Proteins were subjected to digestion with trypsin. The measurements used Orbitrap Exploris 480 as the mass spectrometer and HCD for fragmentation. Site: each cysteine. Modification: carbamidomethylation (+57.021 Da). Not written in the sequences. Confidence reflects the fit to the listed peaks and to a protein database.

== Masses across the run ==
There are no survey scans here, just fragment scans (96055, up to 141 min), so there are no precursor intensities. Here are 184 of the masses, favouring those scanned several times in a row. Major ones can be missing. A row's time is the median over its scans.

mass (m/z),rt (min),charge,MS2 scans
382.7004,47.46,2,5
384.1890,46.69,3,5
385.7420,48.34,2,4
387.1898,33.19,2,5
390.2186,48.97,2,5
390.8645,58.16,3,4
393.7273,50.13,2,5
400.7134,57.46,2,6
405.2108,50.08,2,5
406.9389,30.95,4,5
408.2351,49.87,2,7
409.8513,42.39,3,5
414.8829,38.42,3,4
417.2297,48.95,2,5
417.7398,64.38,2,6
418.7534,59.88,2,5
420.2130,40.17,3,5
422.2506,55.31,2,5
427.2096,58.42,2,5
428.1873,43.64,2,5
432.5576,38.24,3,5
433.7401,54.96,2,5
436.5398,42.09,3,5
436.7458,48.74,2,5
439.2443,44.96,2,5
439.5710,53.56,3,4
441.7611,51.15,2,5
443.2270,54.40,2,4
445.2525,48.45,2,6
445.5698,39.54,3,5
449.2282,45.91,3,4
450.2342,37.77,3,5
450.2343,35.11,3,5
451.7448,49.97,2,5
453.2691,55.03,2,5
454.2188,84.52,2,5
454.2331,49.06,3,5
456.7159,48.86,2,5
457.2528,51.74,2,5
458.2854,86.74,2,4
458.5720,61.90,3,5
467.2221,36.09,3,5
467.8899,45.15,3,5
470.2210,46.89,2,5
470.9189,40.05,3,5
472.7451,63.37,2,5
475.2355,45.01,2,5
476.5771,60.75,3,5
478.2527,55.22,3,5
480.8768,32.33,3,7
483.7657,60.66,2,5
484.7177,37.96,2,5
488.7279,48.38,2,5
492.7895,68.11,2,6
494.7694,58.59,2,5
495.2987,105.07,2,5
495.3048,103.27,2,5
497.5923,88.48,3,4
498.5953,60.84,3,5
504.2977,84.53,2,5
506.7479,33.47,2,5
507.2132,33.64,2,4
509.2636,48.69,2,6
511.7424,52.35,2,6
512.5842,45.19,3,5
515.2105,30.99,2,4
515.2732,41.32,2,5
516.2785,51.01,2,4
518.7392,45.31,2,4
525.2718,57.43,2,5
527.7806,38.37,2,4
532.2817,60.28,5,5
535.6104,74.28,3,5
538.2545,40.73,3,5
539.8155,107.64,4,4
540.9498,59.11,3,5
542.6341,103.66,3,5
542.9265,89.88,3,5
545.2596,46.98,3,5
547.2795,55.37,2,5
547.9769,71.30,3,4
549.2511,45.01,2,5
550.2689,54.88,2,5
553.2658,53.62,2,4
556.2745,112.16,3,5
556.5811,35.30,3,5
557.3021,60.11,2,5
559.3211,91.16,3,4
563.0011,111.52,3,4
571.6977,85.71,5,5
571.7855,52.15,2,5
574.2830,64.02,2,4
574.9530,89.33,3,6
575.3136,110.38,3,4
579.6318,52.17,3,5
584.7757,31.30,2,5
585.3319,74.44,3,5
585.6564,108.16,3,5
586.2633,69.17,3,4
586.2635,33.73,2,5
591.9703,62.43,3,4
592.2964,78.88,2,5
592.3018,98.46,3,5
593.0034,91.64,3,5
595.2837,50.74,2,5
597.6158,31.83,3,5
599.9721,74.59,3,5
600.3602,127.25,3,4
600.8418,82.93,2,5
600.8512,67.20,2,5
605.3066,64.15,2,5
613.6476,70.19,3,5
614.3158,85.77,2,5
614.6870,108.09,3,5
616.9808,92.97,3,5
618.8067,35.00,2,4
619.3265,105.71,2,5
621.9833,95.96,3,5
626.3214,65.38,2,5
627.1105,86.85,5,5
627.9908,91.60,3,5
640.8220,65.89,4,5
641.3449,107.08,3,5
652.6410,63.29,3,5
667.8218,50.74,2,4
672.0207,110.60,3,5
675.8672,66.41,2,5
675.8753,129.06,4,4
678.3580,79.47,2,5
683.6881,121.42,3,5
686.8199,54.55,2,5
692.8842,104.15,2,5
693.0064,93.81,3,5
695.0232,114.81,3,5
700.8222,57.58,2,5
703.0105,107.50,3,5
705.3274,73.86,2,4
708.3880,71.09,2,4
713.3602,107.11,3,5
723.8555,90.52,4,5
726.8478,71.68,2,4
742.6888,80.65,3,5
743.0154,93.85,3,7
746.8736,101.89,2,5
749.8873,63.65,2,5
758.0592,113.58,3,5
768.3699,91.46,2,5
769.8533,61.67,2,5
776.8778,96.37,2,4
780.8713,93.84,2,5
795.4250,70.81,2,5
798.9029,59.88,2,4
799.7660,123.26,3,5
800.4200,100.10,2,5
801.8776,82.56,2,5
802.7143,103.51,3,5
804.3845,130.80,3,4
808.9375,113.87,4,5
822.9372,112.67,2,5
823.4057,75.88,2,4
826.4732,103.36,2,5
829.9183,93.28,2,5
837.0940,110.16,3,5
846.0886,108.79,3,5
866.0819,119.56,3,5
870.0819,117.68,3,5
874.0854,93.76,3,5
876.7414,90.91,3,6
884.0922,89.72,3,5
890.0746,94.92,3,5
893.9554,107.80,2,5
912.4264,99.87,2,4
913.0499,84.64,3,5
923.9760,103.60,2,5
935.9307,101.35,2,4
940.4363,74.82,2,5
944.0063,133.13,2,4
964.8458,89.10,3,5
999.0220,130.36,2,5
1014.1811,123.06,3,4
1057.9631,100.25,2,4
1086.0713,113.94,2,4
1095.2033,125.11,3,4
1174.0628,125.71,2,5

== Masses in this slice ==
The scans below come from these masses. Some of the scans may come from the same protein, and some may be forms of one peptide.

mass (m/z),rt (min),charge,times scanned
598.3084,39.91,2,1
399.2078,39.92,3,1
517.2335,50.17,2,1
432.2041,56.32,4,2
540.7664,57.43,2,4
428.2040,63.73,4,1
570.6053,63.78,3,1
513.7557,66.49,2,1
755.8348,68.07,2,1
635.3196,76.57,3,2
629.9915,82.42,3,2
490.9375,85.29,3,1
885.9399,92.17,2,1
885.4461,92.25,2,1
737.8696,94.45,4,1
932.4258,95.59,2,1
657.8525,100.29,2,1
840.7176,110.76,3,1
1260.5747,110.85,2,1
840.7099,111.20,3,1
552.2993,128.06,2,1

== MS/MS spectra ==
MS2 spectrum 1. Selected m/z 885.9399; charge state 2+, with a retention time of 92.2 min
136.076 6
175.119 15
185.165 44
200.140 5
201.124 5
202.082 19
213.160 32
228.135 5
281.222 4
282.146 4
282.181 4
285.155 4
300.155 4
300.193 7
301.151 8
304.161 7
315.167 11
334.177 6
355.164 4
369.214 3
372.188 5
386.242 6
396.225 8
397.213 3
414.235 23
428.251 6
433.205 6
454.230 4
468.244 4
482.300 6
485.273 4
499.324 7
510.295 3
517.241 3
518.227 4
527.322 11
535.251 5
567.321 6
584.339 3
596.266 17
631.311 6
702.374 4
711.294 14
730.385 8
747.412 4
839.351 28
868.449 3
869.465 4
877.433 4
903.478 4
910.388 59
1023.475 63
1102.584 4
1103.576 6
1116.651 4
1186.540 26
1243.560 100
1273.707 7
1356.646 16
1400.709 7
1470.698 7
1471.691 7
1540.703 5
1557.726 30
Proposed sequence: IVSNLGYLAQDYEER with an M+1 precursor
Match probability: 0.99
Competing matches: none found
Source protein: DUF403 domain-containing protein (RL3609, Q1MD79, Rhizobium johnstonii)
Peak identities:
136.076 6 immonium Y
175.119 15 y1
185.165 44 a2
200.140 5 NL-28 internal
201.124 5 ?
202.082 19 SN internal
213.160 32 b2
228.135 5 NL internal
281.222 4 ?
282.146 4 ?
282.181 4 b3-18
285.155 4 NLG internal
300.155 4 ?
300.193 7 b3
301.151 8 VSN internal
304.161 7 y2
315.167 11 SNL internal
334.177 6 LGY internal
355.164 4 ?
369.214 3 ?
372.188 5 SNLG internal
386.242 6 a4
396.225 8 b4-18
397.213 3 b4-17
414.235 23 b4
428.251 6 ?
433.205 6 y3
454.230 4 ?
468.244 4 ?
482.300 6 ?
485.273 4 ?
499.324 7 a5
510.295 3 b5-17
517.241 3 ?
518.227 4 ?
527.322 11 b5
535.251 5 ?
567.321 6 b6-17
584.339 3 b6
596.266 17 y4
631.311 6 ?
702.374 4 ?
711.294 14 y5
730.385 8 b7-17
747.412 4 b7
839.351 28 y6
868.449 3 ?
869.465 4 ?
877.433 4 ?
903.478 4 ?
910.388 59 y7
1023.475 63 y8
1102.584 4 ?
1103.576 6 ?
1116.651 4 ?
1186.540 26 y9
1243.560 100 y10
1273.707 7 ?
1356.646 16 y11
1400.709 7 ?
1470.698 7 y12
1471.691 7 y12 isotope
1540.703 5 y13-17
1557.726 30 y13

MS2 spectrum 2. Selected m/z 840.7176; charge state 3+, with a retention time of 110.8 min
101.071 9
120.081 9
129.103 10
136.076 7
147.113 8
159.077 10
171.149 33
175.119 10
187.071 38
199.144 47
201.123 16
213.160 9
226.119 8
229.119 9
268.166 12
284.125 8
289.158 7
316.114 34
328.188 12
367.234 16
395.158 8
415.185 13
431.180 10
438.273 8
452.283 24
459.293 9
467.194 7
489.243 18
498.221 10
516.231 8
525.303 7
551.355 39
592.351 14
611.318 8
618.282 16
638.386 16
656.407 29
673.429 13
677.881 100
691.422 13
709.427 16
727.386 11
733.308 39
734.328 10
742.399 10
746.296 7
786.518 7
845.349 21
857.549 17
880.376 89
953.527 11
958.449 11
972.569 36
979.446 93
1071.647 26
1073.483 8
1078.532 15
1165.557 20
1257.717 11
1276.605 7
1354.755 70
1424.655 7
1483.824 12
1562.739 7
Proposed sequence: GEEVTDDVIDGPQSVVFDEAENR
Match probability: 0.99
Competing matches: none found
Source protein: Ornithine carbamoyltransferase (argF, Q1MLV9, Rhizobium johnstonii)
Peak identities:
101.071 9 immonium Q
120.081 9 immonium F
129.103 10 ?
136.076 7 ?
147.113 8 ?
159.077 10 a2
171.149 33 ?
175.119 10 y1
187.071 38 b2
199.144 47 ?
201.123 16 ?
213.160 9 ?
226.119 8 ?
229.119 9 ?
268.166 12 ?
284.125 8 ?
289.158 7 y2
316.114 34 b3
328.188 12 ?
367.234 16 ?
395.158 8 ?
415.185 13 b4
431.180 10 VTDD internal
438.273 8 ?
452.283 24 ?
459.293 9 ?
467.194 7 ?
489.243 18 y4
498.221 10 b5-18
516.231 8 b5
525.303 7 ?
551.355 39 ?
592.351 14 ?
611.318 8 ?
618.282 16 y5
638.386 16 ?
656.407 29 ?
673.429 13 ?
677.881 100 ?
691.422 13 ?
709.427 16 ?
727.386 11 ?
733.308 39 y6
734.328 10 ?
742.399 10 ?
746.296 7 b7
786.518 7 ?
845.349 21 b8
857.549 17 ?
880.376 89 y7
953.527 11 ?
958.449 11 b9
972.569 36 ?
979.446 93 y8
1071.647 26 ?
1073.483 8 b10
1078.532 15 y9
1165.557 20 y10
1257.717 11 ?
1276.605 7 y11-17
1354.755 70 ?
1424.655 7 ?
1483.824 12 ?
1562.739 7 y14
Likely interfering peptide: VVEPGEVDALTLGLAAK (2+), giving y1 147.113, b2 199.144, b3 328.188, y5 459.293, y7 673.429, y9 857.549, y10 972.569, y11 1071.647, y14 1354.755

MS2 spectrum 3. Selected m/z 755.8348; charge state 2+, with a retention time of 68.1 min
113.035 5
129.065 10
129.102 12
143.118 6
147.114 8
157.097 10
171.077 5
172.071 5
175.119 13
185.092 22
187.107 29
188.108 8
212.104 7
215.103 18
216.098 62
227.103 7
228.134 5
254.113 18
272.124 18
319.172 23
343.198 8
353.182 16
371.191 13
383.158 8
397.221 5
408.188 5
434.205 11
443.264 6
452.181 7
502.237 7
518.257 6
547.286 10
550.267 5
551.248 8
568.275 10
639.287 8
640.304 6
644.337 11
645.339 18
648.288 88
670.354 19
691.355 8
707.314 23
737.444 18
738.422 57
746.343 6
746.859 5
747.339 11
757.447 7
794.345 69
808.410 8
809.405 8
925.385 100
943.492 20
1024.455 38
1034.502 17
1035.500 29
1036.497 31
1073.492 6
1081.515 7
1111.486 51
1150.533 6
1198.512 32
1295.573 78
Proposed sequence: TNPSSVMSCIDSGR
Match probability: 0.99
Competing matches: none found
Source protein: DUF403 domain-containing protein (RL3609, Q1MD79, Rhizobium johnstonii)
Peak identities:
113.035 5 ?
129.065 10 ?
129.102 12 ?
143.118 6 ?
147.114 8 ?
157.097 10 PS-28 internal
171.077 5 ?
172.071 5 ?
175.119 13 y1
185.092 22 PS internal
187.107 29 SV internal
188.108 8 SV internal isotope
212.104 7 NP internal
215.103 18 ?
216.098 62 b2
227.103 7 ?
228.134 5 ?
254.113 18 PSS-18 internal
272.124 18 PSS internal
319.172 23 y3
343.198 8 ?
353.182 16 ?
371.191 13 PSSV internal
383.158 8 b4-17
397.221 5 ?
408.188 5 ?
434.205 11 ?
443.264 6 ?
452.181 7 ?
502.237 7 PSSVM internal
518.257 6 ?
547.286 10 y5
550.267 5 ?
551.248 8 ?
568.275 10 b6-18
639.287 8 y12-18^2+
640.304 6 ?
644.337 11 ?
645.339 18 ?
648.288 88 y12^2+
670.354 19 ?
691.355 8 ?
707.314 23 y6
737.444 18 ?
738.422 57 ?
746.343 6 ?
746.859 5 ?
747.339 11 ?
757.447 7 ?
794.345 69 y7
808.410 8 ?
809.405 8 ?
925.385 100 y8
943.492 20 ?
1024.455 38 y9
1034.502 17 ?
1035.500 29 ?
1036.497 31 ?
1073.492 6 ?
1081.515 7 ?
1111.486 51 y10
1150.533 6 ?
1198.512 32 y11
1295.573 78 y12

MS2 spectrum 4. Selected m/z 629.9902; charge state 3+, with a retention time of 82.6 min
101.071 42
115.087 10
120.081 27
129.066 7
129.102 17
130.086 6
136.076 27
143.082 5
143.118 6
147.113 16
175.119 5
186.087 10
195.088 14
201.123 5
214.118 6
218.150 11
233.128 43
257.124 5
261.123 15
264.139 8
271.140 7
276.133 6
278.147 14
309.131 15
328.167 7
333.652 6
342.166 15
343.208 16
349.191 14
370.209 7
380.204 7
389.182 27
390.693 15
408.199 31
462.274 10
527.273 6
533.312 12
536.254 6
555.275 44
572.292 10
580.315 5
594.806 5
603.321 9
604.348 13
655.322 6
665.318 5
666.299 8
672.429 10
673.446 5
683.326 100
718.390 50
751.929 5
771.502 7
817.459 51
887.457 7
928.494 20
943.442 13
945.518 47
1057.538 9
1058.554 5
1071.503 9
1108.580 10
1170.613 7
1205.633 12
Proposed sequence: GHNVFQPYQVNAALMAK
Match probability: 0.99
Competing matches: none found
Source protein: Ornithine carbamoyltransferase (argF, Q1MLV9, Rhizobium johnstonii)
Peak identities:
101.071 42 immonium Q
115.087 10 AA-28 internal
120.081 27 immonium F
129.066 7 ?
129.102 17 y1-18
130.086 6 y1-17
136.076 27 immonium Y
143.082 5 AA internal
143.118 6 ?
147.113 16 y1
175.119 5 ?
186.087 10 NA internal
195.088 14 b2
201.123 5 y2-17
214.118 6 NV internal
218.150 11 y2
233.128 43 PY-28 internal
257.124 5 NAA internal
261.123 15 PY internal
264.139 8 ?
271.140 7 ?
276.133 6 FQ internal
278.147 14 ?
309.131 15 b3
328.167 7 ?
333.652 6 b6-17^2+
342.166 15 b6^2+
343.208 16 ?
349.191 14 y3
370.209 7 NAAL internal
380.204 7 a4
389.182 27 QPY internal
390.693 15 b7^2+
408.199 31 b4
462.274 10 y4
527.273 6 ?
533.312 12 y5
536.254 6 b9^2+
555.275 44 ?
572.292 10 ?
580.315 5 ?
594.806 5 y11-17^2+
603.321 9 y11^2+
604.348 13 y6
655.322 6 ?
665.318 5 b6-18
666.299 8 b6-17
672.429 10 ?
673.446 5 ?
683.326 100 b6
718.390 50 y7
751.929 5 ?
771.502 7 ?
817.459 51 y8
887.457 7 ?
928.494 20 y9-17
943.442 13 b8
945.518 47 y9
1057.538 9 ?
1058.554 5 ?
1071.503 9 b9
1108.580 10 y10
1170.613 7 ?
1205.633 12 y11

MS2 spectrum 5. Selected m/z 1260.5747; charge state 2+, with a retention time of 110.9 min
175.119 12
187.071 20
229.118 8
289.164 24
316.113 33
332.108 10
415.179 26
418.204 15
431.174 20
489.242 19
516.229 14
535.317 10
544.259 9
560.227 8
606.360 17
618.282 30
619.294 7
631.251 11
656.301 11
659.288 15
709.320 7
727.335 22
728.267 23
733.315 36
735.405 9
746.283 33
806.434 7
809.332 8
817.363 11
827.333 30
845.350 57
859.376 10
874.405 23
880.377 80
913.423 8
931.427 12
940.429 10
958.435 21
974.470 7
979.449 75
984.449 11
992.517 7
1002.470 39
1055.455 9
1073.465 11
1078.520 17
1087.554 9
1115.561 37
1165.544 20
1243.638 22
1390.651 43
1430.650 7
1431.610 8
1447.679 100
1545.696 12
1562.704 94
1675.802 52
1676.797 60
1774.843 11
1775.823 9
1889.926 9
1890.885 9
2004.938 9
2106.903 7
Same neutral mass as scan 2, in a different charge state and at about the same time. Recurring here: that scan's y2, y4, y5, y6, y7, y8, y9 and y10.
Proposed sequence: GEEVTDDVIDGPQSVVFDEAENR
Match probability: 0.99
Competing matches: none found
Source protein: Ornithine carbamoyltransferase (argF, Q1MLV9, Rhizobium johnstonii)
Peak identities:
175.119 12 y1
187.071 20 b2
229.118 8 EV internal
289.164 24 y2
316.113 33 b3
332.108 10 TDD internal
415.179 26 b4
418.204 15 y3
431.174 20 VTDD internal
489.242 19 y4
516.229 14 b5
535.317 10 ?
544.259 9 ?
560.227 8 ?
606.360 17 ?
618.282 30 y5
619.294 7 ?
631.251 11 b6
656.301 11 ?
659.288 15 ?
709.320 7 ?
727.335 22 ?
728.267 23 b7-18
733.315 36 y6
735.405 9 ?
746.283 33 b7
806.434 7 ?
809.332 8 ?
817.363 11 ?
827.333 30 b8-18
845.350 57 b8
859.376 10 ?
874.405 23 ?
880.377 80 y7
913.423 8 ?
931.427 12 ?
940.429 10 b9-18
958.435 21 b9
974.470 7 ?
979.449 75 y8
984.449 11 ?
992.517 7 ?
1002.470 39 ?
1055.455 9 b10-18
1073.465 11 b10
1078.520 17 y9
1087.554 9 ?
1115.561 37 ?
1165.544 20 y10
1243.638 22 ?
1390.651 43 y12
1430.650 7 y13-17
1431.610 8 ?
1447.679 100 y13
1545.696 12 y14-17
1562.704 94 y14
1675.802 52 y15
1676.797 60 y15 isotope
1774.843 11 y16
1775.823 9 ?
1889.926 9 ?
1890.885 9 ?
2004.938 9 y18
2106.903 7 ?

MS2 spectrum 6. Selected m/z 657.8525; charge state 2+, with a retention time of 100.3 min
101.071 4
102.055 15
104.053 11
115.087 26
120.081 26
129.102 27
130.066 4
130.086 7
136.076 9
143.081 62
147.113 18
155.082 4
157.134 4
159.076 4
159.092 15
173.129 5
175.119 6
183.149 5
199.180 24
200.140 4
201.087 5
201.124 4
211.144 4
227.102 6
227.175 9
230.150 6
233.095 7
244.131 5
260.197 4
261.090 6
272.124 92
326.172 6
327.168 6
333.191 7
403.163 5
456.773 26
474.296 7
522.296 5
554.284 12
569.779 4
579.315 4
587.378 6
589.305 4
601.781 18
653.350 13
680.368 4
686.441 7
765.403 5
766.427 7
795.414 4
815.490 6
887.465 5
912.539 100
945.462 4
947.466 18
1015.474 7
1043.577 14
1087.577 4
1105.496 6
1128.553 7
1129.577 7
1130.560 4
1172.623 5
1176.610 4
Proposed sequence: AAEMPEVIDVIK
Match probability: 0.99
Competing matches: none found
Source protein: DUF403 domain-containing protein (RL3609, Q1MD79, Rhizobium johnstonii)
Peak identities:
101.071 4 ?
102.055 15 immonium E
104.053 11 immonium M
115.087 26 a2
120.081 26 ?
129.102 27 y1-18
130.066 4 ?
130.086 7 y1-17
136.076 9 ?
143.081 62 b2
147.113 18 y1
155.082 4 ?
157.134 4 ?
159.076 4 ?
159.092 15 ?
173.129 5 ?
175.119 6 ?
183.149 5 ?
199.180 24 ?
200.140 4 ?
201.087 5 AE internal
201.124 4 ?
211.144 4 ?
227.102 6 PE internal
227.175 9 ?
230.150 6 ?
233.095 7 EM-28 internal
244.131 5 a3
260.197 4 y2
261.090 6 EM internal
272.124 92 b3
326.172 6 PEV internal
327.168 6 ?
333.191 7 ?
403.163 5 b4
456.773 26 y8^2+
474.296 7 y4
522.296 5 y9^2+
554.284 12 PEVID internal
569.779 4 ?
579.315 4 ?
587.378 6 y5
589.305 4 ?
601.781 18 ?
653.350 13 PEVIDV internal
680.368 4 ?
686.441 7 y6
765.403 5 ?
766.427 7 ?
795.414 4 ?
815.490 6 y7
887.465 5 ?
912.539 100 y8
945.462 4 ?
947.466 18 ?
1015.474 7 ?
1043.577 14 y9
1087.577 4 ?
1105.496 6 ?
1128.553 7 ?
1129.577 7 ?
1130.560 4 ?
1172.623 5 y10
1176.610 4 ?

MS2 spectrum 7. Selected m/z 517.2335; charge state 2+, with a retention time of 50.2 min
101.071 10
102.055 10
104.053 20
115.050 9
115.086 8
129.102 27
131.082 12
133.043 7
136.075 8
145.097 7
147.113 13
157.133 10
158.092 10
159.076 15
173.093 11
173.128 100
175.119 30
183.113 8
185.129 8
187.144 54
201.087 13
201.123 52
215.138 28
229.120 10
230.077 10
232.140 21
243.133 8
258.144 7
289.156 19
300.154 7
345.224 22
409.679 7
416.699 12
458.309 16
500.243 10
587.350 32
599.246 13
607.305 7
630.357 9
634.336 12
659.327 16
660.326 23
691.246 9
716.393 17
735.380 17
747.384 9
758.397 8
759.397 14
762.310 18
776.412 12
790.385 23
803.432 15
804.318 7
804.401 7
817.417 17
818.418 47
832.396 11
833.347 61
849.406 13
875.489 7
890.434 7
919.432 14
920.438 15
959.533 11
Proposed sequence: SLAYCYEK
Match probability: 0.98
Competing matches: none found
Source protein: DUF403 domain-containing protein (RL3609, Q1MD79, Rhizobium johnstonii)
Peak identities:
101.071 10 ?
102.055 10 immonium E
104.053 20 ?
115.050 9 ?
115.086 8 ?
129.102 27 y1-18
131.082 12 ?
133.043 7 immonium C(cam)
136.075 8 immonium Y
145.097 7 ?
147.113 13 y1
157.133 10 ?
158.092 10 ?
159.076 15 ?
173.093 11 ?
173.128 100 a2
175.119 30 ?
183.113 8 b2-18
185.129 8 ?
187.144 54 ?
201.087 13 ?
201.123 52 b2
215.138 28 ?
229.120 10 ?
230.077 10 ?
232.140 21 ?
243.133 8 ?
258.144 7 y2-18
289.156 19 ?
300.154 7 ?
345.224 22 ?
409.679 7 ?
416.699 12 ?
458.309 16 ?
500.243 10 ?
587.350 32 ?
599.246 13 y4
607.305 7 ?
630.357 9 ?
634.336 12 ?
659.327 16 ?
660.326 23 ?
691.246 9 ?
716.393 17 ?
735.380 17 ?
747.384 9 ?
758.397 8 ?
759.397 14 ?
762.310 18 y5
776.412 12 ?
790.385 23 ?
803.432 15 ?
804.318 7 ?
804.401 7 ?
817.417 17 ?
818.418 47 ?
832.396 11 ?
833.347 61 y6
849.406 13 ?
875.489 7 ?
890.434 7 ?
919.432 14 ?
920.438 15 ?
959.533 11 ?
Likely interfering peptide: GGDSEEIIGR (2+), giving b2 115.050, y1 175.119, b3 230.077, y2 232.140, y3 345.224, y4 458.309, y5 587.350, y6 716.393

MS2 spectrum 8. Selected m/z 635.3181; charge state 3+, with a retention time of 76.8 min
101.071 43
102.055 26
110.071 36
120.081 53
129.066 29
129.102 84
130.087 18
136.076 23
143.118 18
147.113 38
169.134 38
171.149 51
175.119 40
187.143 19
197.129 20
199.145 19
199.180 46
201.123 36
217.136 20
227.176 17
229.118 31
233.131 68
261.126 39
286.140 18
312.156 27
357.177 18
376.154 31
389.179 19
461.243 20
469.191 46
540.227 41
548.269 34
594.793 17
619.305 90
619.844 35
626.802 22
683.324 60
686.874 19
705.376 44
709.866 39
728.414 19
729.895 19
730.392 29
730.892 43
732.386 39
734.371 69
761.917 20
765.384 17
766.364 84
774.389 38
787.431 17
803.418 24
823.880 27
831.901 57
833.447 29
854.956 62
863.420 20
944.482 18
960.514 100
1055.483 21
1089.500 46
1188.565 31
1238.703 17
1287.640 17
Against scan 4, this peptide measures about 15.98 Da heavier. The peaks in common include scan 4's b6 and y1. Shifted by that mass: scan 4's y8 to 833.447.
Proposed sequence: GHNVFQPYQVNAALM[Oxidation]AK
Match probability: 0.60
Competing matches: anything else (0.40)
Source protein: Ornithine carbamoyltransferase (argF, Q1MLV9, Rhizobium johnstonii), if the peptide is right
Peak identities:
101.071 43 immonium Q
102.055 26 ?
110.071 36 immonium H
120.081 53 immonium F
129.066 29 ?
129.102 84 y1-18
130.087 18 y1-17
136.076 23 immonium Y
143.118 18 ?
147.113 38 y1
169.134 38 ?
171.149 51 ?
175.119 40 ?
187.143 19 ?
197.129 20 ?
199.145 19 ?
199.180 46 ?
201.123 36 y2-17
217.136 20 ?
227.176 17 ?
229.118 31 ?
233.131 68 ?
261.126 39 ?
286.140 18 ?
312.156 27 ?
357.177 18 ?
376.154 31 ?
389.179 19 ?
461.243 20 y4-17
469.191 46 ?
540.227 41 ?
548.269 34 ?
594.793 17 ?
619.305 90 ?
619.844 35 ?
626.802 22 ?
683.324 60 b6
686.874 19 ?
705.376 44 ?
709.866 39 ?
728.414 19 ?
729.895 19 ?
730.392 29 ?
730.892 43 ?
732.386 39 ?
734.371 69 ?
761.917 20 ?
765.384 17 ?
766.364 84 ?
774.389 38 ?
787.431 17 ?
803.418 24 ?
823.880 27 ?
831.901 57 ?
833.447 29 y8
854.956 62 ?
863.420 20 ?
944.482 18 y9-17
960.514 100 ?
1055.483 21 ?
1089.500 46 ?
1188.565 31 ?
1238.703 17 ?
1287.640 17 ?
Likely interfering peptide: M[Oxidation]LDPM[Oxidation]VVGEEHYEVAR (3+), giving y1 175.119, b2 261.126, b3 376.154, y6 774.389, y9 1089.500, y10 1188.565, y11 1287.640

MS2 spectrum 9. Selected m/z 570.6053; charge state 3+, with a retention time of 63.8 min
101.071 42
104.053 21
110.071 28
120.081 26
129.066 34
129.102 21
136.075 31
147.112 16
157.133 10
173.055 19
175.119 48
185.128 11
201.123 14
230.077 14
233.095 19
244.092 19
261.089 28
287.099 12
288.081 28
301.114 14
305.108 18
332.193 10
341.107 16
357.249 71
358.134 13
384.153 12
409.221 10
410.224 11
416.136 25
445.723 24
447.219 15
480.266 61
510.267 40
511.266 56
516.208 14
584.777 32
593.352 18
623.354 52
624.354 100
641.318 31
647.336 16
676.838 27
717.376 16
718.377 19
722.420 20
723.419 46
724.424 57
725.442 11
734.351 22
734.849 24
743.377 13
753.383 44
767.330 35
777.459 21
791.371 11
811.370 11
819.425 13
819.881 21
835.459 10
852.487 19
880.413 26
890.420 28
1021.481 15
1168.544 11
Proposed sequence: AGNDALFMHCLPAHR
Match probability: 0.99
Competing matches: none found
Source protein: Ornithine carbamoyltransferase (argF, Q1MLV9, Rhizobium johnstonii)
Peak identities:
101.071 42 a2
104.053 21 immonium M
110.071 28 immonium H
120.081 26 immonium F
129.066 34 b2
129.102 21 ?
136.075 31 ?
147.112 16 ?
157.133 10 ?
173.055 19 ?
175.119 48 y1
185.128 11 ?
201.123 14 ?
230.077 14 ?
233.095 19 ?
244.092 19 ?
261.089 28 ?
287.099 12 GND internal
288.081 28 ?
301.114 14 NDA internal
305.108 18 ?
332.193 10 ALF internal
341.107 16 b4-17
357.249 71 ?
358.134 13 b4
384.153 12 ?
409.221 10 ?
410.224 11 ?
416.136 25 ?
445.723 24 y7^2+
447.219 15 DALF internal
480.266 61 y4
510.267 40 ?
511.266 56 ?
516.208 14 ?
584.777 32 y9^2+
593.352 18 y5
623.354 52 ?
624.354 100 ?
641.318 31 y10^2+
647.336 16 ?
676.838 27 y11^2+
717.376 16 ?
718.377 19 ?
722.420 20 ?
723.419 46 ?
724.424 57 ?
725.442 11 ?
734.351 22 y12^2+
734.849 24 y12^2+ isotope
743.377 13 ?
753.383 44 y6
767.330 35 ?
777.459 21 ?
791.371 11 y13^2+
811.370 11 y14-17^2+
819.425 13 ?
819.881 21 y14^2+
835.459 10 ?
852.487 19 ?
880.413 26 ?
890.420 28 ?
1021.481 15 y8
1168.544 11 y9
Likely interfering peptide: DGDQVITAYR (2+), giving b2 173.055, b3 288.081, y3 409.221, y4 510.267, y6 722.420

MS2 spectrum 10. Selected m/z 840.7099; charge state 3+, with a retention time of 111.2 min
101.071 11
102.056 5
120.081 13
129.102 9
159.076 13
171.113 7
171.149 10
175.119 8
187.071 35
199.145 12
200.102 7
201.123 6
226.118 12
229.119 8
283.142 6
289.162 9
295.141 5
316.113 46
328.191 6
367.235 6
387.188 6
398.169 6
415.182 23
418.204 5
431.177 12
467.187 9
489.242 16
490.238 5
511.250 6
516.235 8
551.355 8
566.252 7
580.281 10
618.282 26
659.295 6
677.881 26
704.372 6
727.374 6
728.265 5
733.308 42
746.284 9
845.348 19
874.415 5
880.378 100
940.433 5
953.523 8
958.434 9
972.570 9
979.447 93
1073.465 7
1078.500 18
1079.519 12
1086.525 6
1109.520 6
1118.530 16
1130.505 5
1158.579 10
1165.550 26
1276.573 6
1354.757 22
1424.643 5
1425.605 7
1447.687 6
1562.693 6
Same precursor as scan 2 and at about the same time. Shared peaks include scan 2's y1, y2, y4, y5, y6, y7, y8 and y10.
Proposed sequence: GEEVTDDVIDGPQSVVFDEAENR
Match probability: 0.90
Competing matches: none found
Source protein: Ornithine carbamoyltransferase (argF, Q1MLV9, Rhizobium johnstonii)
Peak identities:
101.071 11 immonium Q
102.056 5 immonium E
120.081 13 immonium F
129.102 9 ?
159.076 13 a2
171.113 7 ?
171.149 10 VV-28 internal
175.119 8 y1
187.071 35 b2
199.145 12 VV internal
200.102 7 ?
201.123 6 VT internal
226.118 12 PQ internal
229.119 8 EV internal
283.142 6 GPQ internal
289.162 9 y2
295.141 5 ?
316.113 46 b3
328.191 6 ?
367.235 6 ?
387.188 6 a4
398.169 6 DGPQ internal
415.182 23 b4
418.204 5 y3
431.177 12 VTDD internal
467.187 9 ?
489.242 16 y4
490.238 5 ?
511.250 6 ?
516.235 8 b5
551.355 8 ?
566.252 7 ?
580.281 10 ?
618.282 26 y5
659.295 6 ?
677.881 26 ?
704.372 6 ?
727.374 6 ?
728.265 5 b7-18
733.308 42 y6
746.284 9 b7
845.348 19 b8
874.415 5 ?
880.378 100 y7
940.433 5 b9-18
953.523 8 ?
958.434 9 b9
972.570 9 ?
979.447 93 y8
1073.465 7 b10
1078.500 18 ?
1079.519 12 ?
1086.525 6 ?
1109.520 6 ?
1118.530 16 ?
1130.505 5 ?
1158.579 10 ?
1165.550 26 y10
1276.573 6 y11-17
1354.757 22 ?
1424.643 5 ?
1425.605 7 b14-17
1447.687 6 y13
1562.693 6 y14

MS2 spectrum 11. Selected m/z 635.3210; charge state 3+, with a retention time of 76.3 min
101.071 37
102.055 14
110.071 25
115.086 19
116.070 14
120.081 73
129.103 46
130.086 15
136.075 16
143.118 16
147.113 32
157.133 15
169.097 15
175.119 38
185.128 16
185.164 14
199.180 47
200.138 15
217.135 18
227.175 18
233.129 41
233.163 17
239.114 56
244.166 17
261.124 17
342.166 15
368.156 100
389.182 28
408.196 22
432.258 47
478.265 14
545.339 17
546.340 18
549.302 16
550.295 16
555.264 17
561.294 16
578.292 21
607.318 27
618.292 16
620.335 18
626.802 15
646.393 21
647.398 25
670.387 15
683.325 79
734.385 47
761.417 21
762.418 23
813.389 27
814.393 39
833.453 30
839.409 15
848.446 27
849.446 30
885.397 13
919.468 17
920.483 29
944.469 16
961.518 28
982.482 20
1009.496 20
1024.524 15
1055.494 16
Against scan 4, the neutral mass is about 15.99 Da heavier. Recurring here: scan 4's b4, b6, b6^2+ and y1. Moved by the same mass: scan 4's y4 to 478.265, y5 to 549.302, y6 to 620.335, y7 to 734.385, y8 to 833.453.
Proposed sequence: GHNVFQPYQVNAALM[Oxidation]AK
Match probability: 0.99
Competing matches: none found
Source protein: Ornithine carbamoyltransferase (argF, Q1MLV9, Rhizobium johnstonii)
Peak identities:
101.071 37 immonium Q
102.055 14 ?
110.071 25 immonium H
115.086 19 ?
116.070 14 ?
120.081 73 immonium F
129.103 46 y1-18
130.086 15 y1-17
136.075 16 immonium Y
143.118 16 ?
147.113 32 y1
157.133 15 ?
169.097 15 ?
175.119 38 ?
185.128 16 ?
185.164 14 ?
199.180 47 ?
200.138 15 y2-18
217.135 18 ?
227.175 18 ?
233.129 41 ?
233.163 17 ?
239.114 56 ?
244.166 17 ?
261.124 17 ?
342.166 15 b6^2+
368.156 100 ?
389.182 28 QPY internal
408.196 22 b4
432.258 47 ?
478.265 14 y4
545.339 17 ?
546.340 18 ?
549.302 16 y5
550.295 16 ?
555.264 17 b5
561.294 16 ?
578.292 21 ?
607.318 27 ?
618.292 16 ?
620.335 18 y6
626.802 15 ?
646.393 21 ?
647.398 25 ?
670.387 15 y7-64
683.325 79 b6
734.385 47 y7
761.417 21 ?
762.418 23 ?
813.389 27 ?
814.393 39 ?
833.453 30 y8
839.409 15 ?
848.446 27 ?
849.446 30 ?
885.397 13 ?
919.468 17 ?
920.483 29 ?
944.469 16 y9-17
961.518 28 y9
982.482 20 ?
1009.496 20 ?
1024.524 15 ?
1055.494 16 ?
Likely interfering peptide: LGATHAFDPAASDTIASVR (3+), giving y1 175.119, y4 432.258, y5 545.339, y7 761.417, b8 813.389, y8 848.446

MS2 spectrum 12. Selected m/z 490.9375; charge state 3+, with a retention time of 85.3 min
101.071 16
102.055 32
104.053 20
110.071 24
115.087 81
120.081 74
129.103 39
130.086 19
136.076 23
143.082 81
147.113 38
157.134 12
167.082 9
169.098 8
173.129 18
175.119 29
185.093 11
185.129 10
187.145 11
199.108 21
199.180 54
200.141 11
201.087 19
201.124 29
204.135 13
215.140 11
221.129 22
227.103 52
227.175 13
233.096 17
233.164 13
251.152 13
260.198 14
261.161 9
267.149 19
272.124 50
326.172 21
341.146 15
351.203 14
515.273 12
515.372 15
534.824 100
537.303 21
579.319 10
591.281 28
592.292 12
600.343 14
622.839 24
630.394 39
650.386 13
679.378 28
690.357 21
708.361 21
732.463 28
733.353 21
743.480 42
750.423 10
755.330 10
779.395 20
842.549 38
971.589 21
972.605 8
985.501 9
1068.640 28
Relative to scan 6, the neutral mass is about 156.10 Da heavier. The peaks in common include that scan's b2 and b3. Moved by the same mass: that scan's y4 to 630.394 (y5 here), y5 to 743.480 (y6 here), y6 to 842.549 (y7 here), y7 to 971.589 (y8 here), y8 to 1068.640 (y9 here).
Proposed sequence: AAEMPEVIDVIKR
Match probability: 0.99
Competing matches: none found
Source protein: DUF403 domain-containing protein (RL3609, Q1MD79, Rhizobium johnstonii)
Peak identities:
101.071 16 ?
102.055 32 immonium E
104.053 20 immonium M
110.071 24 ?
115.087 81 a2
120.081 74 ?
129.103 39 ?
130.086 19 ?
136.076 23 ?
143.082 81 b2
147.113 38 ?
157.134 12 ?
167.082 9 ?
169.098 8 ?
173.129 18 ?
175.119 29 y1
185.093 11 ?
185.129 10 ?
187.145 11 ?
199.108 21 ?
199.180 54 ?
200.141 11 y3-17^2+
201.087 19 ?
201.124 29 ?
204.135 13 ?
215.140 11 ?
221.129 22 ?
227.103 52 ?
227.175 13 ?
233.096 17 ?
233.164 13 ?
251.152 13 ?
260.198 14 ?
261.161 9 ?
267.149 19 ?
272.124 50 b3
326.172 21 PEV internal
341.146 15 ?
351.203 14 ?
515.273 12 ?
515.372 15 y4
534.824 100 y9^2+
537.303 21 ?
579.319 10 ?
591.281 28 ?
592.292 12 ?
600.343 14 y10^2+
622.839 24 ?
630.394 39 y5
650.386 13 ?
679.378 28 ?
690.357 21 ?
708.361 21 ?
732.463 28 ?
733.353 21 ?
743.480 42 y6
750.423 10 ?
755.330 10 ?
779.395 20 ?
842.549 38 y7
971.589 21 y8
972.605 8 ?
985.501 9 ?
1068.640 28 y9
Likely interfering peptide: LHPENVAEDLFGK (3+), giving y1 147.113, y2 204.135, b2 251.152, y3 351.203, b6 690.357, y6 708.361, y7 779.395

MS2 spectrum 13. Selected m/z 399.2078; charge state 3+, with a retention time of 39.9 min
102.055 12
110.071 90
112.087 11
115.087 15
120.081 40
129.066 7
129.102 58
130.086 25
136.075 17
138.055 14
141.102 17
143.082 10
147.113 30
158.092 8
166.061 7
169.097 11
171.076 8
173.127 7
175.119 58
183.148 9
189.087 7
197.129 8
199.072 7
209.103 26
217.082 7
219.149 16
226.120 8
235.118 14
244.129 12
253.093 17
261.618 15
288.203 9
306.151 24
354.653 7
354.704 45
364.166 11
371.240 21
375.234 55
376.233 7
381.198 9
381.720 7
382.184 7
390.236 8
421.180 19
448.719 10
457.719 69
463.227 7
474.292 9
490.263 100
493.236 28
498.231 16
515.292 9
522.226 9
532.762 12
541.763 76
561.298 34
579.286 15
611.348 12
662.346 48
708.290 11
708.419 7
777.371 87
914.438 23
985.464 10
Proposed sequence: LPAHDTADSIR
Match probability: 0.99
Competing matches: none found
Source protein: DUF403 domain-containing protein (RL3609, Q1MD79, Rhizobium johnstonii)
Peak identities:
102.055 12 ?
110.071 90 immonium H
112.087 11 immonium R-17
115.087 15 ?
120.081 40 ?
129.066 7 ?
129.102 58 ?
130.086 25 ?
136.075 17 ?
138.055 14 ?
141.102 17 PA-28 internal
143.082 10 ?
147.113 30 ?
158.092 8 y1-17
166.061 7 ?
169.097 11 PA internal
171.076 8 ?
173.127 7 ?
175.119 58 y1
183.148 9 a2
189.087 7 DT-28 internal
197.129 8 ?
199.072 7 DT-18 internal
209.103 26 AH internal
217.082 7 DT internal
219.149 16 ?
226.120 8 ?
235.118 14 ?
244.129 12 ?
253.093 17 HD internal
261.618 15 ?
288.203 9 y2
306.151 24 ?
354.653 7 ?
354.704 45 ?
364.166 11 ?
371.240 21 ?
375.234 55 y3
376.233 7 ?
381.198 9 ?
381.720 7 ?
382.184 7 ?
390.236 8 ?
421.180 19 PAHD internal
448.719 10 y8-18^2+
457.719 69 y8^2+
463.227 7 ?
474.292 9 ?
490.263 100 y4
493.236 28 y9^2+
498.231 16 ?
515.292 9 ?
522.226 9 PAHDT internal
532.762 12 y10-18^2+
541.763 76 y10^2+
561.298 34 y5
579.286 15 ?
611.348 12 ?
662.346 48 y6
708.290 11 ?
708.419 7 ?
777.371 87 y7
914.438 23 y8
985.464 10 y9

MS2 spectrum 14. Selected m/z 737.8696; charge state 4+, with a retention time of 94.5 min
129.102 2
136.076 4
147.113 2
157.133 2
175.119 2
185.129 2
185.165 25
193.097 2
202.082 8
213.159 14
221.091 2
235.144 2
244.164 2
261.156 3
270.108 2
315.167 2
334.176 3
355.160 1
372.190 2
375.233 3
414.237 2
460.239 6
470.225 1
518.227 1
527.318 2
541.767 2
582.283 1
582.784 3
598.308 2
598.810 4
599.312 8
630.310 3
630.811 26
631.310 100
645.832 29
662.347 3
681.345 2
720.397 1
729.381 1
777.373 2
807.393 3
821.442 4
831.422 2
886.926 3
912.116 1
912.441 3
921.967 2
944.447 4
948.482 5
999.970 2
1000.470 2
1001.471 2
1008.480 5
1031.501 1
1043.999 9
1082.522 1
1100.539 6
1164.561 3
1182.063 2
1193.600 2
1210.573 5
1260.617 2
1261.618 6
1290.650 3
Proposed sequence: IVSNLGYLAQDYEERLPAHDTADSIR with an M+2 precursor
Match probability: 0.99
Competing matches: none found
Source protein: DUF403 domain-containing protein (RL3609, Q1MD79, Rhizobium johnstonii)
Peak identities:
129.102 2 ?
136.076 4 immonium Y
147.113 2 ?
157.133 2 ?
175.119 2 y1
185.129 2 ?
185.165 25 a2
193.097 2 ?
202.082 8 ?
213.159 14 b2
221.091 2 ?
235.144 2 ?
244.164 2 ?
261.156 3 ?
270.108 2 ?
315.167 2 SNL internal
334.176 3 LGY internal
355.160 1 ?
372.190 2 SNLG internal
375.233 3 y3
414.237 2 b4
460.239 6 ?
470.225 1 ?
518.227 1 ?
527.318 2 b5
541.767 2 y10^2+
582.283 1 ?
582.784 3 ?
598.308 2 y11^2+
598.810 4 y11^2+ isotope
599.312 8 y11^2+ 2nd isotope
630.310 3 ?
630.811 26 ?
631.310 100 ?
645.832 29 ?
662.347 3 y6
681.345 2 ?
720.397 1 ?
729.381 1 b7-18
777.373 2 y7
807.393 3 y21^3+
821.442 4 ?
831.422 2 ?
886.926 3 y15^2+
912.116 1 y24^3+
912.441 3 ?
921.967 2 ?
944.447 4 y16^2+
948.482 5 ?
999.970 2 y17-17^2+
1000.470 2 y17-17^2+ isotope
1001.471 2 ?
1008.480 5 y17^2+
1031.501 1 ?
1043.999 9 y18^2+
1082.522 1 y10
1100.539 6 y19^2+
1164.561 3 ?
1182.063 2 y20^2+
1193.600 2 b21^2+
1210.573 5 y21^2+
1260.617 2 ?
1261.618 6 ?
1290.650 3 ?

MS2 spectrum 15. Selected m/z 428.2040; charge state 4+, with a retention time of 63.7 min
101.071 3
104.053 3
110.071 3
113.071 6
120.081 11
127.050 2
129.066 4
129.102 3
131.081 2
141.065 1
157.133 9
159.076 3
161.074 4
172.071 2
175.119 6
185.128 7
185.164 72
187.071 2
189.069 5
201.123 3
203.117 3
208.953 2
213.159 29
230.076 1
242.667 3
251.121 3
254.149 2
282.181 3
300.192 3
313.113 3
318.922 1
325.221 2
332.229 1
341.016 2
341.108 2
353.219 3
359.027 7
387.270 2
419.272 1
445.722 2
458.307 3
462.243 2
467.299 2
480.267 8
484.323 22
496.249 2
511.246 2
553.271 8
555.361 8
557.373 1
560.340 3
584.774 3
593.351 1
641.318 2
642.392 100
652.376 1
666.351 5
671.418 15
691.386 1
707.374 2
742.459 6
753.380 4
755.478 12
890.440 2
The same neutral mass as scan 9, at another charge and at about the same time. Shared peaks include scan 9's b2, y1, y4, y5, y6, y7^2+, y9^2+ and y10^2+.
Proposed sequence: AGNDALFMHCLPAHR
Match probability: 0.90
Competing matches: none found
Source protein: Ornithine carbamoyltransferase (argF, Q1MLV9, Rhizobium johnstonii)
Peak identities:
101.071 3 a2
104.053 3 immonium M
110.071 3 immonium H
113.071 6 ?
120.081 11 immonium F
127.050 2 ?
129.066 4 b2
129.102 3 ?
131.081 2 ?
141.065 1 ?
157.133 9 ?
159.076 3 ?
161.074 4 ?
172.071 2 ?
175.119 6 y1
185.128 7 ?
185.164 72 ?
187.071 2 ?
189.069 5 ?
201.123 3 ?
203.117 3 ?
208.953 2 ?
213.159 29 ?
230.076 1 ?
242.667 3 ?
251.121 3 ?
254.149 2 ?
282.181 3 ?
300.192 3 ?
313.113 3 ?
318.922 1 ?
325.221 2 ?
332.229 1 ?
341.016 2 ?
341.108 2 b4-17
353.219 3 ?
359.027 7 ?
387.270 2 ?
419.272 1 ?
445.722 2 y7^2+
458.307 3 ?
462.243 2 ?
467.299 2 ?
480.267 8 y4
484.323 22 ?
496.249 2 ?
511.246 2 y8^2+
553.271 8 ?
555.361 8 ?
557.373 1 ?
560.340 3 ?
584.774 3 y9^2+
593.351 1 y5
641.318 2 y10^2+
642.392 100 ?
652.376 1 ?
666.351 5 ?
671.418 15 ?
691.386 1 ?
707.374 2 ?
742.459 6 ?
753.380 4 y6
755.478 12 ?
890.440 2 y7
Likely interfering peptide: VLSAPVIR (2+), giving b2 213.159, b3 300.192, y3 387.270, y4 484.323, y5 555.361, y6 642.392, y7 755.478

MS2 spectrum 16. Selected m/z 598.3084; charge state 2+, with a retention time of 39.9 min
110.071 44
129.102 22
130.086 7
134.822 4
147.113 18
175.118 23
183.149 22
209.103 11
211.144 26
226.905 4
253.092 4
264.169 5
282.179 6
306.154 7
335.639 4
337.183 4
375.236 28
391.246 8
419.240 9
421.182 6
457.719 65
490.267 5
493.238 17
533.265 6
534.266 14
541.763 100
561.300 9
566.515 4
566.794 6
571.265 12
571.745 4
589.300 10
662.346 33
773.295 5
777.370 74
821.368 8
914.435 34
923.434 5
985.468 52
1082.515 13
The same neutral mass as scan 13, in a different charge state and at about the same time. The peaks in common include scan 13's y5, y6, y7, y8, y8^2+, y9, y9^2+ and y10^2+.
Proposed sequence: LPAHDTADSIR
Match probability: 0.99
Competing matches: none found
Source protein: DUF403 domain-containing protein (RL3609, Q1MD79, Rhizobium johnstonii)
Peak identities:
110.071 44 immonium H
129.102 22 ?
130.086 7 ?
134.822 4 ?
147.113 18 ?
175.118 23 y1
183.149 22 a2
209.103 11 AH internal
211.144 26 b2
226.905 4 ?
253.092 4 HD internal
264.169 5 b3-18
282.179 6 b3
306.154 7 PAH internal
335.639 4 ?
337.183 4 ?
375.236 28 y3
391.246 8 a4
419.240 9 b4
421.182 6 PAHD internal
457.719 65 y8^2+
490.267 5 y4
493.238 17 y9^2+
533.265 6 ?
534.266 14 b5
541.763 100 y10^2+
561.300 9 y5
566.515 4 ?
566.794 6 ?
571.265 12 ?
571.745 4 ?
589.300 10 parent-18^2+
662.346 33 y6
773.295 5 ?
777.370 74 y7
821.368 8 b8
914.435 34 y8
923.434 5 ?
985.468 52 y9
1082.515 13 y10

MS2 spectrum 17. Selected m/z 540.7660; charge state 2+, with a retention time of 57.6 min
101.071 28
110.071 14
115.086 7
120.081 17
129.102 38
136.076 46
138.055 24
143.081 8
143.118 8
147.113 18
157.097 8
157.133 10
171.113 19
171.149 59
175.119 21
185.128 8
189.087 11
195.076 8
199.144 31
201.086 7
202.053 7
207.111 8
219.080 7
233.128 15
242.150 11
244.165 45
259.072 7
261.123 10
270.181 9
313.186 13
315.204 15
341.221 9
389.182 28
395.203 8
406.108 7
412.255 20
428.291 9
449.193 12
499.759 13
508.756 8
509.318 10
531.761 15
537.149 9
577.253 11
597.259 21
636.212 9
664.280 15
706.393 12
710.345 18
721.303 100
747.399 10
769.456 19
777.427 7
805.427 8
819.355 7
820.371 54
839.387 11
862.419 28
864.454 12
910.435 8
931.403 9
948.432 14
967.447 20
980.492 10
Proposed sequence: LGAEISDGYR
Match probability: 0.90
Competing matches: none found
Source protein: DUF403 domain-containing protein (RL3609, Q1MD79, Rhizobium johnstonii)
Peak identities:
101.071 28 ?
110.071 14 ?
115.086 7 ?
120.081 17 ?
129.102 38 ?
136.076 46 immonium Y
138.055 24 ?
143.081 8 ?
143.118 8 a2
147.113 18 ?
157.097 8 ?
157.133 10 ?
171.113 19 b2
171.149 59 ?
175.119 21 y1
185.128 8 ?
189.087 11 ?
195.076 8 ?
199.144 31 ?
201.086 7 ?
202.053 7 ?
207.111 8 ?
219.080 7 ?
233.128 15 ?
242.150 11 b3
244.165 45 ?
259.072 7 ?
261.123 10 ?
270.181 9 ?
313.186 13 ?
315.204 15 ?
341.221 9 ?
389.182 28 ?
395.203 8 y3
406.108 7 ?
412.255 20 ?
428.291 9 ?
449.193 12 ?
499.759 13 ?
508.756 8 ?
509.318 10 ?
531.761 15 parent-18^2+
537.149 9 ?
577.253 11 ?
597.259 21 y5
636.212 9 ?
664.280 15 ?
706.393 12 ?
710.345 18 y6
721.303 100 ?
747.399 10 ?
769.456 19 ?
777.427 7 ?
805.427 8 ?
819.355 7 ?
820.371 54 ?
839.387 11 y7
862.419 28 ?
864.454 12 ?
910.435 8 ?
931.403 9 ?
948.432 14 ?
967.447 20 y9
980.492 10 ?
Likely interfering peptide: VVAAAPYQVGSQNCR (3+), giving b2 199.144, b3 270.181, b5 412.255, y3 449.193, y4 577.253, y5 664.280, y6 721.303, y7 820.371, y8 948.432

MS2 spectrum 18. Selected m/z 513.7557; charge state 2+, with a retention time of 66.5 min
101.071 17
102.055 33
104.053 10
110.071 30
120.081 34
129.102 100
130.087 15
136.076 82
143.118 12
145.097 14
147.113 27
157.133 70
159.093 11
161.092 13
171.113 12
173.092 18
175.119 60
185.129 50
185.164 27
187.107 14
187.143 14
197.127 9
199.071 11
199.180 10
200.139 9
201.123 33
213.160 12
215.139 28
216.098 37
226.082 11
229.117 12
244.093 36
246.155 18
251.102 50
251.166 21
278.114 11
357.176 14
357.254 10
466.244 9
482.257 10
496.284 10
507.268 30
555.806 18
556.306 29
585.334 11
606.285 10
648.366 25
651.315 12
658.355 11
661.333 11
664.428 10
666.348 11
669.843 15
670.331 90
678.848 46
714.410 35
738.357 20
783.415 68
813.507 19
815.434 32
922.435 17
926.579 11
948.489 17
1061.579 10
Proposed sequence: NELYNFAR
Match probability: 0.99
Competing matches: none found
Source protein: DUF403 domain-containing protein (RL3609, Q1MD79, Rhizobium johnstonii)
Peak identities:
101.071 17 ?
102.055 33 immonium E
104.053 10 ?
110.071 30 ?
120.081 34 immonium F
129.102 100 ?
130.087 15 ?
136.076 82 immonium Y
143.118 12 ?
145.097 14 ?
147.113 27 ?
157.133 70 ?
159.093 11 ?
161.092 13 ?
171.113 12 ?
173.092 18 ?
175.119 60 y1
185.129 50 ?
185.164 27 ?
187.107 14 ?
187.143 14 ?
197.127 9 ?
199.071 11 ?
199.180 10 ?
200.139 9 ?
201.123 33 ?
213.160 12 ?
215.139 28 ?
216.098 37 a2
226.082 11 b2-18
229.117 12 ?
244.093 36 b2
246.155 18 y2
251.102 50 ?
251.166 21 ?
278.114 11 ?
357.176 14 b3
357.254 10 ?
466.244 9 ?
482.257 10 ?
496.284 10 ?
507.268 30 y4
555.806 18 ?
556.306 29 ?
585.334 11 ?
606.285 10 ?
648.366 25 ?
651.315 12 ?
658.355 11 ?
661.333 11 ?
664.428 10 ?
666.348 11 ?
669.843 15 ?
670.331 90 y5
678.848 46 ?
714.410 35 ?
738.357 20 ?
783.415 68 y6
813.507 19 ?
815.434 32 ?
922.435 17 ?
926.579 11 ?
948.489 17 ?
1061.579 10 ?

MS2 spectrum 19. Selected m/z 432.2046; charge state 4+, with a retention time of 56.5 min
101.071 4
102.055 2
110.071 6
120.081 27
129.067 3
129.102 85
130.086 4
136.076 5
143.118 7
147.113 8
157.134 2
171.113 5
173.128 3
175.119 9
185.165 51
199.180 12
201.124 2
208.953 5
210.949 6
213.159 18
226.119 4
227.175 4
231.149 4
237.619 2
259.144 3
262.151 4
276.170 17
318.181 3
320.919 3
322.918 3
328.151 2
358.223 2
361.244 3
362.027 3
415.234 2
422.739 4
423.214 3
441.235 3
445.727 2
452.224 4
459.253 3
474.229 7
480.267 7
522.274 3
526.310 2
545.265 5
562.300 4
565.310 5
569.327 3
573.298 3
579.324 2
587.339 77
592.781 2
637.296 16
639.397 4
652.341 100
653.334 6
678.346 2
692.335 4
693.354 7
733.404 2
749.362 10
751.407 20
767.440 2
Against scan 9, the neutral mass is about 16.00 Da heavier. Recurring here: that scan's b2, y1, y4 and y7^2+. Moved by the same mass, divided by the ion's charge: that scan's y9^2+ to 592.781.
Proposed sequence: AGNDALFM[Oxidation]HCLPAHR
Match probability: 0.90
Competing matches: none found
Source protein: Ornithine carbamoyltransferase (argF, Q1MLV9, Rhizobium johnstonii)
Peak identities:
101.071 4 a2
102.055 2 ?
110.071 6 immonium H
120.081 27 immonium F
129.067 3 b2
129.102 85 ?
130.086 4 ?
136.076 5 ?
143.118 7 ?
147.113 8 ?
157.134 2 ?
171.113 5 ?
173.128 3 ?
175.119 9 y1
185.165 51 ?
199.180 12 ?
201.124 2 ?
208.953 5 ?
210.949 6 ?
213.159 18 ?
226.119 4 ?
227.175 4 ?
231.149 4 ?
237.619 2 ?
259.144 3 ?
262.151 4 ?
276.170 17 ?
318.181 3 ?
320.919 3 ?
322.918 3 ?
328.151 2 ?
358.223 2 ?
361.244 3 ?
362.027 3 ?
415.234 2 ?
422.739 4 ?
423.214 3 ?
441.235 3 ?
445.727 2 y7^2+
452.224 4 ?
459.253 3 ?
474.229 7 ?
480.267 7 y4
522.274 3 ?
526.310 2 ?
545.265 5 ?
562.300 4 ?
565.310 5 ?
569.327 3 ?
573.298 3 ?
579.324 2 ?
587.339 77 ?
592.781 2 y9^2+
637.296 16 ?
639.397 4 ?
652.341 100 ?
653.334 6 ?
678.346 2 ?
692.335 4 ?
693.354 7 ?
733.404 2 ?
749.362 10 ?
751.407 20 ?
767.440 2 ?

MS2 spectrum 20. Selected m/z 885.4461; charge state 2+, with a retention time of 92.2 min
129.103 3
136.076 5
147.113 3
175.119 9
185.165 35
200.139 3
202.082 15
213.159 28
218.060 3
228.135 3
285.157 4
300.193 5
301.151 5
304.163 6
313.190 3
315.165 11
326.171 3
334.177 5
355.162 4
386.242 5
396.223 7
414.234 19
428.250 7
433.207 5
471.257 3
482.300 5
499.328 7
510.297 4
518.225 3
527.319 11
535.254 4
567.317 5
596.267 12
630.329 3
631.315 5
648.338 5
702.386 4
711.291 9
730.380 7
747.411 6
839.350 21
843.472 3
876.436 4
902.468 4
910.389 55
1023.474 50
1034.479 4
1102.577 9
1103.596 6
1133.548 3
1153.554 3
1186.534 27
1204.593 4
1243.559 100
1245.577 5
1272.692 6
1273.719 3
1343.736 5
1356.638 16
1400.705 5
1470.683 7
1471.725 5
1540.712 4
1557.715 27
Proposed sequence: IVSNLGYLAQDYEER
Match probability: 0.90
Competing matches: none found
Source protein: DUF403 domain-containing protein (RL3609, Q1MD79, Rhizobium johnstonii)
Peak identities:
129.103 3 ?
136.076 5 immonium Y
147.113 3 ?
175.119 9 y1
185.165 35 a2
200.139 3 NL-28 internal
202.082 15 SN internal
213.159 28 b2
218.060 3 ?
228.135 3 NL internal
285.157 4 NLG internal
300.193 5 b3
301.151 5 VSN internal
304.163 6 y2
313.190 3 LAQ internal
315.165 11 SNL internal
326.171 3 ?
334.177 5 LGY internal
355.162 4 ?
386.242 5 a4
396.223 7 b4-18
414.234 19 b4
428.250 7 ?
433.207 5 y3
471.257 3 ?
482.300 5 ?
499.328 7 ?
510.297 4 b5-17
518.225 3 ?
527.319 11 b5
535.254 4 ?
567.317 5 b6-17
596.267 12 y4
630.329 3 ?
631.315 5 ?
648.338 5 ?
702.386 4 ?
711.291 9 y5
730.380 7 b7-17
747.411 6 b7
839.350 21 y6
843.472 3 ?
876.436 4 parent-18^2+
902.468 4 ?
910.389 55 y7
1023.474 50 y8
1034.479 4 ?
1102.577 9 ?
1103.596 6 ?
1133.548 3 ?
1153.554 3 ?
1186.534 27 y9
1204.593 4 ?
1243.559 100 y10
1245.577 5 ?
1272.692 6 ?
1273.719 3 ?
1343.736 5 ?
1356.638 16 y11
1400.705 5 ?
1470.683 7 y12
1471.725 5 ?
1540.712 4 ?
1557.715 27 y13

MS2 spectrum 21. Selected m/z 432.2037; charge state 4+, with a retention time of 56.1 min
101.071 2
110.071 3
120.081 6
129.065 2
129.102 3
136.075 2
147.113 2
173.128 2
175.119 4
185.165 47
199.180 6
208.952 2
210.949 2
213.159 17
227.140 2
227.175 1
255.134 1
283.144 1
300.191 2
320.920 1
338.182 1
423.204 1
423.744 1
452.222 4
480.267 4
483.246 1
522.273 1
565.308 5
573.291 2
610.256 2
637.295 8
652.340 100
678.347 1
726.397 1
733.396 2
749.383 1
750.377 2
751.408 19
Same precursor as scan 19 and at about the same time. Recurring here: scan 19's b2, y1 and y4.
Proposed sequence: AGNDALFM[Oxidation]HCLPAHR
Match probability: 0.60
Competing matches: anything else (0.40)
Source protein: Ornithine carbamoyltransferase (argF, Q1MLV9, Rhizobium johnstonii), if the peptide is right
Peak identities:
101.071 2 a2
110.071 3 immonium H
120.081 6 immonium F
129.065 2 b2
129.102 3 ?
136.075 2 ?
147.113 2 ?
173.128 2 ?
175.119 4 y1
185.165 47 ?
199.180 6 ?
208.952 2 ?
210.949 2 ?
213.159 17 ?
227.140 2 ?
227.175 1 ?
255.134 1 ?
283.144 1 ?
300.191 2 ?
320.920 1 ?
338.182 1 ?
423.204 1 ?
423.744 1 ?
452.222 4 ?
480.267 4 y4
483.246 1 ?
522.273 1 ?
565.308 5 ?
573.291 2 ?
610.256 2 ?
637.295 8 ?
652.340 100 ?
678.347 1 ?
726.397 1 ?
733.396 2 ?
749.383 1 ?
750.377 2 ?
751.408 19 ?

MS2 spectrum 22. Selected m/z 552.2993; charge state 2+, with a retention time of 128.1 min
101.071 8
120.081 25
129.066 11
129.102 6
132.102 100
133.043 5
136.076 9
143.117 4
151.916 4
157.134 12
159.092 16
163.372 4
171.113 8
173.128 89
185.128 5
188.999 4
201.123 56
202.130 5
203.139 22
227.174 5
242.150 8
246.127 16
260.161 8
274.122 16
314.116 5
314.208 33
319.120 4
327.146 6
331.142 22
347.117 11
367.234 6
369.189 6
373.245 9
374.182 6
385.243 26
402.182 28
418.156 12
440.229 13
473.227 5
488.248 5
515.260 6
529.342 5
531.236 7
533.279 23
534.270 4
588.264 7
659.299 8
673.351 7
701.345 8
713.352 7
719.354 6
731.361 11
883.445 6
Proposed sequence: SILAWCLGAI
Match probability: 0.99
Competing matches: none found
Source protein: Ornithine carbamoyltransferase (argF, Q1MLV9, Rhizobium johnstonii)
Peak identities:
101.071 8 GA-28 internal
120.081 25 ?
129.066 11 GA internal
129.102 6 ?
132.102 100 y1
133.043 5 immonium C(cam)
136.076 9 ?
143.117 4 LG-28 internal
151.916 4 ?
157.134 12 ?
159.092 16 immonium W
163.372 4 ?
171.113 8 LG internal
173.128 89 a2
185.128 5 y2-18
188.999 4 ?
201.123 56 b2
202.130 5 ?
203.139 22 y2
227.174 5 IL internal
242.150 8 y3-18
246.127 16 CL-28 internal
260.161 8 y3
274.122 16 CL internal
314.116 5 ?
314.208 33 b3
319.120 4 WC-28 internal
327.146 6 ?
331.142 22 CLG internal
347.117 11 WC internal
367.234 6 b4-18
369.189 6 ?
373.245 9 y4
374.182 6 ?
385.243 26 b4
402.182 28 CLGA internal
418.156 12 AWC internal
440.229 13 ?
473.227 5 ?
488.248 5 ?
515.260 6 ?
529.342 5 ?
531.236 7 LAWC internal
533.279 23 y5
534.270 4 ?
588.264 7 ?
659.299 8 ?
673.351 7 ?
701.345 8 ?
713.352 7 b6-18
719.354 6 y6
731.361 11 b6
883.445 6 b8-18

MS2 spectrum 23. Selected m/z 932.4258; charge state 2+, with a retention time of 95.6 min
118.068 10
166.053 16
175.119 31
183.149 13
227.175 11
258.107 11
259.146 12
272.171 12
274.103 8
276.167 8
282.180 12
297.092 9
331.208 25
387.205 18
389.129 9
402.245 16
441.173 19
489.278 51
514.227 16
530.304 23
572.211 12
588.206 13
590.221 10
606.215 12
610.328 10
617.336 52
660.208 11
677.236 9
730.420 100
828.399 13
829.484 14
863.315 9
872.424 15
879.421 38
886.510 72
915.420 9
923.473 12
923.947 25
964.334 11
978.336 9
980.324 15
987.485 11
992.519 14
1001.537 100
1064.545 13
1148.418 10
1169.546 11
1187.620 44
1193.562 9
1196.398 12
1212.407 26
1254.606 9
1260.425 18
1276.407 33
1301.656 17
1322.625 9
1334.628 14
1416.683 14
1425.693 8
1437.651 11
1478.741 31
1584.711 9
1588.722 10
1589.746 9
Proposed sequence: SSTGDDNWDGVLQSAGVR
Match probability: 0.99
Competing matches: none found
Source protein: DUF403 domain-containing protein (RL3609, Q1MD79, Rhizobium johnstonii)
Peak identities:
118.068 10 ?
166.053 16 ?
175.119 31 y1
183.149 13 ?
227.175 11 ?
258.107 11 b3-18
259.146 12 ?
272.171 12 ?
274.103 8 TGD internal
276.167 8 ?
282.180 12 ?
297.092 9 ?
331.208 25 y3
387.205 18 ?
389.129 9 TGDD internal
402.245 16 y4
441.173 19 ?
489.278 51 y5
514.227 16 ?
530.304 23 ?
572.211 12 ?
588.206 13 ?
590.221 10 ?
606.215 12 ?
610.328 10 ?
617.336 52 y6
660.208 11 b7-17
677.236 9 b7
730.420 100 y7
828.399 13 ?
829.484 14 y8
863.315 9 b8
872.424 15 ?
879.421 38 ?
886.510 72 y9
915.420 9 ?
923.473 12 ?
923.947 25 ?
964.334 11 ?
978.336 9 b9
980.324 15 ?
987.485 11 ?
992.519 14 ?
1001.537 100 y10
1064.545 13 ?
1148.418 10 ?
1169.546 11 ?
1187.620 44 y11
1193.562 9 ?
1196.398 12 ?
1212.407 26 ?
1254.606 9 ?
1260.425 18 ?
1276.407 33 ?
1301.656 17 y12
1322.625 9 ?
1334.628 14 ?
1416.683 14 y13
1425.693 8 ?
1437.651 11 ?
1478.741 31 ?
1584.711 9 ?
1588.722 10 y15
1589.746 9 ?

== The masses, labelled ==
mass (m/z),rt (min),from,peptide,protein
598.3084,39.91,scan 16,LPAHDTADSIR,DUF403 domain-containing protein (Q1MD79)
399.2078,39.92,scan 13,LPAHDTADSIR,DUF403 domain-containing protein (Q1MD79)
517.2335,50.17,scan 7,SLAYCYEK,DUF403 domain-containing protein (Q1MD79)
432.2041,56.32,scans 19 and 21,AGNDALFM[Oxidation]HCLPAHR,argF
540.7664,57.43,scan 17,LGAEISDGYR,DUF403 domain-containing protein (Q1MD79)
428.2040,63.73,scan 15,AGNDALFMHCLPAHR,argF
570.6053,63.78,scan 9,AGNDALFMHCLPAHR,argF
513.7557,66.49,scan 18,NELYNFAR,DUF403 domain-containing protein (Q1MD79)
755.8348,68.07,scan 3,TNPSSVMSCIDSGR,DUF403 domain-containing protein (Q1MD79)
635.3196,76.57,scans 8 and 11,GHNVFQPYQVNAALM[Oxidation]AK,argF
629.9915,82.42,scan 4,GHNVFQPYQVNAALMAK,argF
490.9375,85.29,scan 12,AAEMPEVIDVIKR,DUF403 domain-containing protein (Q1MD79)
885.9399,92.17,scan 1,IVSNLGYLAQDYEER with an M+1 precursor,DUF403 domain-containing protein (Q1MD79)
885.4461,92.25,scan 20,IVSNLGYLAQDYEER,DUF403 domain-containing protein (Q1MD79)
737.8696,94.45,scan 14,IVSNLGYLAQDYEERLPAHDTADSIR with an M+2 precursor,DUF403 domain-containing protein (Q1MD79)
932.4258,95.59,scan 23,SSTGDDNWDGVLQSAGVR,DUF403 domain-containing protein (Q1MD79)
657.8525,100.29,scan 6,AAEMPEVIDVIK,DUF403 domain-containing protein (Q1MD79)
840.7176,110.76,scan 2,GEEVTDDVIDGPQSVVFDEAENR,argF
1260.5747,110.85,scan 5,GEEVTDDVIDGPQSVVFDEAENR,argF
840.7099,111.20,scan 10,GEEVTDDVIDGPQSVVFDEAENR,argF
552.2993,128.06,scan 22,SILAWCLGAI,argF

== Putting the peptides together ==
- Scans 1, 3, 6, 7, 12, 13, 14, 16, 17, 18, 20 and 23: 10 peptides of DUF403 domain-containing protein (RL3609, Q1MD79, Rhizobium johnstonii). These scans cover residues 37-54, 78-91, 126-138, 154-161, 238-271 and 301-310 of its 313 residues.
- Scans 2, 4, 5, 9, 10, 11, 15, 19 and 22: 4 peptides of Ornithine carbamoyltransferase (argF, Q1MLV9, Rhizobium johnstonii). These scans cover residues 235-289 and 295-304 of its 304 residues. Scans 8 and 21 may belong here too.